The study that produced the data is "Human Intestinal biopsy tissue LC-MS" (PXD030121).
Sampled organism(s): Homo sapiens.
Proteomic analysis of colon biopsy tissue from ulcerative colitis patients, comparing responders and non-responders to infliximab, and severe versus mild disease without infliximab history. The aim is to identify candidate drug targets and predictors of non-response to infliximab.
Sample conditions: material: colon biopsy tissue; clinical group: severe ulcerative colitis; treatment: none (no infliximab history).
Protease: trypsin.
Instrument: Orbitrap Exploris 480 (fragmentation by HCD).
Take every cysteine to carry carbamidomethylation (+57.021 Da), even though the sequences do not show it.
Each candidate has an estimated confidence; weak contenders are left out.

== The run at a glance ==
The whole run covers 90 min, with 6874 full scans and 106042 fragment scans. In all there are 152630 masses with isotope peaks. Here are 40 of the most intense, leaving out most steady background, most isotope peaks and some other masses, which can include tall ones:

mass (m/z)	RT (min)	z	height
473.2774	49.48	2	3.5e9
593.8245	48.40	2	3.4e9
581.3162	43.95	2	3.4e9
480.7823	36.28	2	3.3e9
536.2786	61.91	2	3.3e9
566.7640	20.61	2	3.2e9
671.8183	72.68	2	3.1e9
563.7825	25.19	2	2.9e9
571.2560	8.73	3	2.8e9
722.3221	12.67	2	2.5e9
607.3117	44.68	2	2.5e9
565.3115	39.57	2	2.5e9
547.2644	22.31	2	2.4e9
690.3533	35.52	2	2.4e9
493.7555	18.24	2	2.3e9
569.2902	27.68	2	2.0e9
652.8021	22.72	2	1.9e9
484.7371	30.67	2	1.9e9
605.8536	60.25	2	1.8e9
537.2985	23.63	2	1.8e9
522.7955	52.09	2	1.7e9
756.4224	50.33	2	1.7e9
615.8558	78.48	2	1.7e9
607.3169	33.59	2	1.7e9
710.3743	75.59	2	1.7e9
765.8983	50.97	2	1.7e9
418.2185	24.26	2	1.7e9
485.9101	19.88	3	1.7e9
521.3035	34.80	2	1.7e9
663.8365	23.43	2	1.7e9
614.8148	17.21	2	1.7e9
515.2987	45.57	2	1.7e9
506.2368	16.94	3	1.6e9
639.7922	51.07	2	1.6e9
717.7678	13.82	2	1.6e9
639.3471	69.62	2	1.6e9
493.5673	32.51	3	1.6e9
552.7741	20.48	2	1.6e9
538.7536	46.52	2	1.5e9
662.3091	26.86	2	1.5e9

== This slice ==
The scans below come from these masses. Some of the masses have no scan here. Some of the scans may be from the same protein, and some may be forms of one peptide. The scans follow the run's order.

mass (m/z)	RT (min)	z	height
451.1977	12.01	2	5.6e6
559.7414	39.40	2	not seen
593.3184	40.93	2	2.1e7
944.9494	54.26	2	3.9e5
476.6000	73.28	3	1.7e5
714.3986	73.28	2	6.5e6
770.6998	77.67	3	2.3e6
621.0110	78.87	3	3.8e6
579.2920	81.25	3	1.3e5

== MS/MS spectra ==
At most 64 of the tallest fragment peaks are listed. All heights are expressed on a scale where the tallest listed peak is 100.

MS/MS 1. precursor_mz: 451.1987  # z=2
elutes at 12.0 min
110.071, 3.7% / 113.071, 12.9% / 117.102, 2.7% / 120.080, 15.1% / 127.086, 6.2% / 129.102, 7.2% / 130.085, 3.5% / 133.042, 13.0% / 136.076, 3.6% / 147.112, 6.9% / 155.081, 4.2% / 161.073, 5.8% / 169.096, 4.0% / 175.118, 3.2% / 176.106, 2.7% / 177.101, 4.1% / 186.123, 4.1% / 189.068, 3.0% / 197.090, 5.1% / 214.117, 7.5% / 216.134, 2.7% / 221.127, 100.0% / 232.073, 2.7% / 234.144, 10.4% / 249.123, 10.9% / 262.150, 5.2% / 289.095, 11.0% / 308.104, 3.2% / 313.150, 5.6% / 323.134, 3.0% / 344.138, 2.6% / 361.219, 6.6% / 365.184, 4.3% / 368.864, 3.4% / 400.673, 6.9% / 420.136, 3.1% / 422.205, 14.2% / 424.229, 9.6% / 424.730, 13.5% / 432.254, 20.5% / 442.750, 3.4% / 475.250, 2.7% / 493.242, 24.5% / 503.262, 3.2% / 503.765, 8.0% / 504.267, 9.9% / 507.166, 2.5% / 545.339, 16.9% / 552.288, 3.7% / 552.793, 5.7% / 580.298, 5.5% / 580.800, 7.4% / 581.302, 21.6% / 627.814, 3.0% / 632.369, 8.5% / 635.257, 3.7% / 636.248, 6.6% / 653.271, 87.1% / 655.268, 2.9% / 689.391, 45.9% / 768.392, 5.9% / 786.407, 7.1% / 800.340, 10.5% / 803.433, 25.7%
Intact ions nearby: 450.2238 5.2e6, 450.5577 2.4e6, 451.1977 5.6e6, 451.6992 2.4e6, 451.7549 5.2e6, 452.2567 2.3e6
Likeliest peptide: TFCAGMSK (99%)
From: Haptoglobin (HP, P00738)
Marked peaks: 147.11 y1; 234.14 y2; 365.18 y3; 422.21 y4; 493.24 y5; 653.27 y6; 800.34 y7; 400.67 y7++; 249.12 b2; 129.10 y1-H2O; 130.09 y1-NH3; 216.13 y2-H2O; 635.26 y6-H2O; 636.25 y6-NH3; 221.13 a2; 161.07 int(GM-CO); 189.07 int(GM); 232.07 int(CA); 289.10 int(CAG); 308.10 int(FC); 420.14 int(CAGM); 120.08 immonium F; 133.04 immonium C(cam)

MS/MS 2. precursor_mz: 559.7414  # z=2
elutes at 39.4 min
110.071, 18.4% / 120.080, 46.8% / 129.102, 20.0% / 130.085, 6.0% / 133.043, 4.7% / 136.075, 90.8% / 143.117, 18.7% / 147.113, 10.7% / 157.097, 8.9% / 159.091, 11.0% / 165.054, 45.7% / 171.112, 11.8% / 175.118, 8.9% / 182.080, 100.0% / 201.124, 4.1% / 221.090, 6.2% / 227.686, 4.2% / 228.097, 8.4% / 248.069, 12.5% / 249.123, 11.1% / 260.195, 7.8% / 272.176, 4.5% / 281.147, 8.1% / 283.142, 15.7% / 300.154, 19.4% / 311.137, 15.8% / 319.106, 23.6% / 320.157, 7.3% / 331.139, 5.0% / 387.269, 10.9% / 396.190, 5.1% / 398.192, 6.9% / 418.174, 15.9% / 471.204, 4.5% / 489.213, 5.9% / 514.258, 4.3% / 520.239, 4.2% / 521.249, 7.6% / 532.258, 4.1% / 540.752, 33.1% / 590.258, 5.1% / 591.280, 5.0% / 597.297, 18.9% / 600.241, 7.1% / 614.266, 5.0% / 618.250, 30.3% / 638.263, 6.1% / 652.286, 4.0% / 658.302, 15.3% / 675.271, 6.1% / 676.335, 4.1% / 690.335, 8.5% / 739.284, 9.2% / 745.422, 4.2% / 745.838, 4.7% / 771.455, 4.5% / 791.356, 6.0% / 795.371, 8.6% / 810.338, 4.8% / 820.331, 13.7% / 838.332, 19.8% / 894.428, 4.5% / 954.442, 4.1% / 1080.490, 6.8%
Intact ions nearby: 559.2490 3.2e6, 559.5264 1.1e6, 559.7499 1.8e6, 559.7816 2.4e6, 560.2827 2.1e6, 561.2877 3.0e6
Likeliest peptide: SCAVAEYGVY (99%)
From: Haptoglobin (HP, P00738) (or a close relative)
Marked peaks: 182.08 y1; 281.15 y2; 248.07 b2; 319.11 b3; 418.17 b4; 489.21 b5; 618.25 b6; 838.33 b8; 320.16 y3-H2O; 471.20 b5-H2O; 600.24 b6-H2O; 820.33 b8-H2O; 590.26 a6; 810.34 a8; 300.15 int(VAE); 133.04 immonium C(cam); 136.08 immonium Y

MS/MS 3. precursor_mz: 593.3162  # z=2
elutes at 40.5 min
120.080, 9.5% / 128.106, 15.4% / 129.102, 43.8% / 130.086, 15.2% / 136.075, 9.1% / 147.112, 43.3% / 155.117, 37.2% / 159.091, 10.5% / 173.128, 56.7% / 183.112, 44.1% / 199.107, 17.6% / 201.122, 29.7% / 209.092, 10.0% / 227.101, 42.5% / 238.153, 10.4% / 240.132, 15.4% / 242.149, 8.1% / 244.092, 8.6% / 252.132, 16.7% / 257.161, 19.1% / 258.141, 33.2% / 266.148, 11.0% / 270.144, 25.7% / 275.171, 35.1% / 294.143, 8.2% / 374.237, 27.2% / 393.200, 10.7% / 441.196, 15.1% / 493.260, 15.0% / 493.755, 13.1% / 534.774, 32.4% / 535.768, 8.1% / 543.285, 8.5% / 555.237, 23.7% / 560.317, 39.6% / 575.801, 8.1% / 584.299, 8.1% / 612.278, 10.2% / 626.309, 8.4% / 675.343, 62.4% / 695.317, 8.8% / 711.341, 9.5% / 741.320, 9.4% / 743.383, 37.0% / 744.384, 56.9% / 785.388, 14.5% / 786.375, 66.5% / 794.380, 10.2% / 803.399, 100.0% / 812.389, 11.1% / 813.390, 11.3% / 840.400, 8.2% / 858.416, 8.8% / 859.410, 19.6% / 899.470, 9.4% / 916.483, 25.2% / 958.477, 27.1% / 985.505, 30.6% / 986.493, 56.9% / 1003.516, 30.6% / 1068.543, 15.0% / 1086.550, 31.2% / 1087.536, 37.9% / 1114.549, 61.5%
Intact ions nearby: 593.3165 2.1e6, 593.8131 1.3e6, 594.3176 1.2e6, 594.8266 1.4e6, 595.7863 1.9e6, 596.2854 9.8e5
Likeliest peptide: VTS[-18.0106]IQDWVQK (60%) / VT[-18.0106]SIQDWVQK (30%)
Too few site-determining ions to place the modification firmly.
From: Haptoglobin (HP, P00738)
Marked peaks (best match): 147.11 y1; 275.17 y2; 374.24 y3; 560.32 y4; 675.34 y5; 803.40 y6; 916.48 y7; 985.51 y8; 493.26 y8++; 1086.55 y9; 201.12 b2; 270.14 b3; 626.31 b6; 812.39 b7; 129.10 y1-H2O; 130.09 y1-NH3; 257.16 y2-H2O; 258.14 y2-NH3; 543.29 y4-NH3; 785.39 y6-H2O; 786.38 y6-NH3; 393.20 y6-H2O++; 1068.54 y9-H2O; 534.77 y9-H2O++; 183.11 b2-H2O; 252.13 b3-H2O; 794.38 b7-H2O; 173.13 a2; 242.15 a3; 244.09 int(QD); 159.09 immonium W; 813.39 b7 iso1

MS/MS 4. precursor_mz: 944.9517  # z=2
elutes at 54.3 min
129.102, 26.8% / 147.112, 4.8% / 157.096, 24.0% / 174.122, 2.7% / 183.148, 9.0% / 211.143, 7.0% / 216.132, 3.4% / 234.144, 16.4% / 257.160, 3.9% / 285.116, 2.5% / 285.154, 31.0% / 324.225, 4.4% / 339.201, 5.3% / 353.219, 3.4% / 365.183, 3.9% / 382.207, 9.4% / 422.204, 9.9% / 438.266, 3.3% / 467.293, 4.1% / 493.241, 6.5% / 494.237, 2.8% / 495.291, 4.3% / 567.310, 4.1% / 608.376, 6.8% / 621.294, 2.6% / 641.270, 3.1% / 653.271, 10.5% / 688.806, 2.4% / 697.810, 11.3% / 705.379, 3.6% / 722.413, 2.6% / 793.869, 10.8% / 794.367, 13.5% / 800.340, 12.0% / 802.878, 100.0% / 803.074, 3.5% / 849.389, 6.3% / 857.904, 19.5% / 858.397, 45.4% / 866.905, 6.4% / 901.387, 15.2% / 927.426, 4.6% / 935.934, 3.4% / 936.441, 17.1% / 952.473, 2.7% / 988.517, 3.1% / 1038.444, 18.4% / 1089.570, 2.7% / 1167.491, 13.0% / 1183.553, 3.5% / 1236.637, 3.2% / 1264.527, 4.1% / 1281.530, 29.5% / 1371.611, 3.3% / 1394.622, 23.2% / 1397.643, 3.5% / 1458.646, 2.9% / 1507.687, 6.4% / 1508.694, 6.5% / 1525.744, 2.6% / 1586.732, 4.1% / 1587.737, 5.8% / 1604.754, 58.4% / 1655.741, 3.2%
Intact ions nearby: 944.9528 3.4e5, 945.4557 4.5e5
Compared with scan 1, the neutral mass is about 987.51 Da heavier. Recurring here: that scan's y1, y2, y3, y4, y5, y6 and y7. Shifted by that mass: scan 1's b2 to 1236.64 (b11 here).
Likeliest peptide: GVQPILNEHTFCAGMSK (99%)
From: Haptoglobin (HP, P00738)
Marked peaks: 147.11 y1; 234.14 y2; 365.18 y3; 422.20 y4; 493.24 y5; 653.27 y6; 800.34 y7; 901.39 y8; 1038.44 y9; 1167.49 y10; 1281.53 y11; 641.27 y11++; 1394.62 y12; 697.81 y12++; 1507.69 y13; 1604.75 y14; 802.88 y14++; 866.91 y15++; 157.10 b2; 285.15 b3; 382.21 b4; 495.29 b5; 608.38 b6; 722.41 b7; 988.52 b9; 1089.57 b10; 1236.64 b11; 216.13 y2-H2O; 688.81 y12-H2O++; 1586.73 y14-H2O; 1587.74 y14-NH3; 793.87 y14-H2O++; 794.37 y14-NH3++; 857.90 y15-H2O++; 858.40 y15-NH3++; 129.10 a2; 257.16 a3; 467.29 a5; 936.44 precursor-NH3++; 183.15 int(PI-CO); 211.14 int(PI); 324.23 int(PIL); 339.20 int(QPI); 438.27 int(VQPI); 494.24 int(LNEH); 567.31 int(PILNE); 1508.69 y13 iso1

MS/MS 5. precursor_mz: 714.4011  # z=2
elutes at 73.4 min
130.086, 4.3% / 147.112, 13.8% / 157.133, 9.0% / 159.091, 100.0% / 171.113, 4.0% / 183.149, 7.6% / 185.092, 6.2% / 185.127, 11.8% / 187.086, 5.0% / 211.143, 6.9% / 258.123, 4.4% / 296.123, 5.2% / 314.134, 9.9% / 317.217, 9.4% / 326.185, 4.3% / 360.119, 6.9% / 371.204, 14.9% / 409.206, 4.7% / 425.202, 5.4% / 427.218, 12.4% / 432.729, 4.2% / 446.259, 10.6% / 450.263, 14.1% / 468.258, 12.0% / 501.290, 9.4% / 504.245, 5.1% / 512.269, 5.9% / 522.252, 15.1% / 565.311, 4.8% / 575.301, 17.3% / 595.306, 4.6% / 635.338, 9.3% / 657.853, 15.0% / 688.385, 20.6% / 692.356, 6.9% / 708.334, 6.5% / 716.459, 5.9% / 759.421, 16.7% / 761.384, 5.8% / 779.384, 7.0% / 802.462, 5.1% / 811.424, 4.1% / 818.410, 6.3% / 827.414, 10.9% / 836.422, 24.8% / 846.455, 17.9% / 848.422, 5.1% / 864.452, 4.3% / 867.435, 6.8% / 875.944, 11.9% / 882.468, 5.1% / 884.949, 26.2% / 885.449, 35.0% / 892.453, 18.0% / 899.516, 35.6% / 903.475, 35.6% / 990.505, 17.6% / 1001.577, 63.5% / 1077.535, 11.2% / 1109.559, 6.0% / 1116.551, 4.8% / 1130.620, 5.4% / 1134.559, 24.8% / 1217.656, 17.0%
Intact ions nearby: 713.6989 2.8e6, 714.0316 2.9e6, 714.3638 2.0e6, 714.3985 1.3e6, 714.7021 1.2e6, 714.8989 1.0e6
Likeliest peptide: LPSEPGMTLLTIR (90%)
From: Axin interactor, dorsalization-associated protein (AIDA, Q96BJ3)
Marked peaks: 716.46 y6; 1001.58 y9; 501.29 y9++; 1130.62 y10; 1217.66 y11; 657.85 y12++; 211.14 b2; 427.22 b4; 409.21 b4-H2O; 183.15 a2
Looks chimeric with: IAWPPPTELGSSGSALEEGIK [z=3] - 147.11 y1; 185.13 b2; 317.22 y3; 371.20 b3; 446.26 y4; 468.26 b4; 565.31 b5; 575.30 y5; 688.39 y6; 759.42 y7; 846.46 y8; 892.45 b8; 903.48 y9; 990.51 y10; 1077.54 y11; 1134.56 y12

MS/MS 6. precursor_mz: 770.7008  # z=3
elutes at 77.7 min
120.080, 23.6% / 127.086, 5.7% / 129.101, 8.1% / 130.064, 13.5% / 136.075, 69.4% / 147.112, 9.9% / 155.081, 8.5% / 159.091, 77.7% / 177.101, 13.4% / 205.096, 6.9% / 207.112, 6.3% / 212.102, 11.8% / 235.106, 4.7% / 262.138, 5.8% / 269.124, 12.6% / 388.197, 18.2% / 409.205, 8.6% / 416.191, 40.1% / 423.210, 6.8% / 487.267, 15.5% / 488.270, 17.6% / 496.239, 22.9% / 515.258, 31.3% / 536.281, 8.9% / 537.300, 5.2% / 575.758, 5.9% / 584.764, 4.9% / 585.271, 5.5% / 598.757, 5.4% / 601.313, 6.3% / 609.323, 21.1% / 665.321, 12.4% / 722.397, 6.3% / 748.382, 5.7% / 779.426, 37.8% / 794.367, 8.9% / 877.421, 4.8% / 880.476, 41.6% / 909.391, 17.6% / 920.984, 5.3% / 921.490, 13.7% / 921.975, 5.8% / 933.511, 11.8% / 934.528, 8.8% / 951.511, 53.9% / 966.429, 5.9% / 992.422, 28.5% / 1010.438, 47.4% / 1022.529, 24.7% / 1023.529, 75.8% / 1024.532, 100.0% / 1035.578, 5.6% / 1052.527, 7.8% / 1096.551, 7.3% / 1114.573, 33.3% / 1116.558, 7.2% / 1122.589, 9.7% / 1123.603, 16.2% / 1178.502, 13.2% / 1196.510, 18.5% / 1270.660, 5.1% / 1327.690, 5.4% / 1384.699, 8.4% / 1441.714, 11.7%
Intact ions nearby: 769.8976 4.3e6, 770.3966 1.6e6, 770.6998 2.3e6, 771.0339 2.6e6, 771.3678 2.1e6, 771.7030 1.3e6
Likeliest peptide: AVHDLEEDTWYATGILSFDK (99%)
From: Haptoglobin (HP, P00738)
Marked peaks: 147.11 y1; 262.14 y2; 409.21 y3; 496.24 y4; 609.32 y5; 722.40 y6; 779.43 y7; 880.48 y8; 951.51 y9; 1114.57 y10; 212.10 b4++; 536.28 b5; 665.32 b6; 794.37 b7; 909.39 b8; 1010.44 b9; 1196.51 b10; 598.76 b10++; 129.10 y1-H2O; 933.51 y9-H2O; 1096.55 y10-H2O; 992.42 b9-H2O; 1178.50 b10-H2O; 207.11 int(YA-CO); 235.11 int(YA); 120.08 immonium F; 136.08 immonium Y; 159.09 immonium W

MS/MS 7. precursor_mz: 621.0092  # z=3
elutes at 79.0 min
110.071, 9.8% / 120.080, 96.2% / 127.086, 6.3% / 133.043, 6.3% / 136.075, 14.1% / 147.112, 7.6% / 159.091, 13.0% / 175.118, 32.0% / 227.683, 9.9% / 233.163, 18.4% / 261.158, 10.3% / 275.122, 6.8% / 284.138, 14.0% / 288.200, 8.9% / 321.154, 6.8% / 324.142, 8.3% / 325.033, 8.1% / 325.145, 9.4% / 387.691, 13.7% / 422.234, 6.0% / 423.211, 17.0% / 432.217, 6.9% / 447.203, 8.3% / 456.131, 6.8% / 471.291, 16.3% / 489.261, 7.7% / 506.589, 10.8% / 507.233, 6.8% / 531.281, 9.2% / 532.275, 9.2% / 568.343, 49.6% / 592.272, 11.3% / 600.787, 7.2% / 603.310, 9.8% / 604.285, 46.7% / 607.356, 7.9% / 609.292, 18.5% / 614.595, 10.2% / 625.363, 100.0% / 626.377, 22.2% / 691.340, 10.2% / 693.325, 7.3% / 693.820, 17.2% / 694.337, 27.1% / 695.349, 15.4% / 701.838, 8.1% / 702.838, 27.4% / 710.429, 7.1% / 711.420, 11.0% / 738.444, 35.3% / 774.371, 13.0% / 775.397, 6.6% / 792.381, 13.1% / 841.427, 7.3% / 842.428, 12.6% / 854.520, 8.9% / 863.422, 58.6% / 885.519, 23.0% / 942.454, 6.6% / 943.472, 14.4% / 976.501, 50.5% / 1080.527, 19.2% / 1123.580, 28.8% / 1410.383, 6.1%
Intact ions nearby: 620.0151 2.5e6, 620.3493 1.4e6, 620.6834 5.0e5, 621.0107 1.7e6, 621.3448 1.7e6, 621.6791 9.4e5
Likeliest peptide: PPPQGDVTALFLGPPGLGK (99%)
From: Immunity-related GTPase family Q protein (IRGQ, Q8WZA9)
Marked peaks: 147.11 y1; 471.29 y5; 568.34 y6; 625.36 y7; 738.44 y8; 885.52 y9; 592.27 b6; 691.34 b7; 792.38 b8; 863.42 b9; 976.50 b10; 1123.58 b11; 626.38 y13-H2O++; 774.37 b8-H2O; 233.16 int(LF-CO); 261.16 int(LF); 120.08 immonium F

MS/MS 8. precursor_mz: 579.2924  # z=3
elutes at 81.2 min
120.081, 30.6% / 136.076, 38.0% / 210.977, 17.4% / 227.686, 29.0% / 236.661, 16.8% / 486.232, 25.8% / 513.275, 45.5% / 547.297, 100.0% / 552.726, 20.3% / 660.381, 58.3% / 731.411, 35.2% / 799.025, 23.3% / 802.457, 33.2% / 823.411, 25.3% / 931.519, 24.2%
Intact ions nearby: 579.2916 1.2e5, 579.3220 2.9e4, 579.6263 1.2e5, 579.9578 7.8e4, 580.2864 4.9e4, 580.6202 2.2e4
Likeliest peptide: EAFETGGLEAALSWVR (90%)
From: Immunity-related GTPase family Q protein (IRGQ, Q8WZA9)
Marked peaks: 547.30 y4; 660.38 y5; 731.41 y6; 802.46 y7; 120.08 immonium F

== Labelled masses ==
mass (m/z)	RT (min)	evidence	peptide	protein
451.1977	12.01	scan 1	TFCAGMSK	HP
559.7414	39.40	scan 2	SCAVAEYGVY	HP (or a close relative)
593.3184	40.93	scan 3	VTS[-18.0106]IQDWVQK (site uncertain)	HP
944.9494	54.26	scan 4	GVQPILNEHTFCAGMSK	HP
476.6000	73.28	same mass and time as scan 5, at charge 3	LPSEPGMTLLTIR	AIDA
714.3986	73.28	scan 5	LPSEPGMTLLTIR	AIDA
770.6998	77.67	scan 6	AVHDLEEDTWYATGILSFDK	HP
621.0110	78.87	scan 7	PPPQGDVTALFLGPPGLGK	IRGQ
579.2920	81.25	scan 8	EAFETGGLEAALSWVR	IRGQ

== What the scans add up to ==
- Scans 1, 2, 3, 4 and 6: 5 peptides of Haptoglobin (HP, P00738). These scans cover residues 329-345, 360-389 and 392-401 of its 406 residues. 1 of the peptides could also come from a close relative.
- Scans 7 and 8: 2 peptides of Immunity-related GTPase family Q protein (IRGQ, Q8WZA9). These scans cover residues 2-20 and 199-214 of its 623 residues.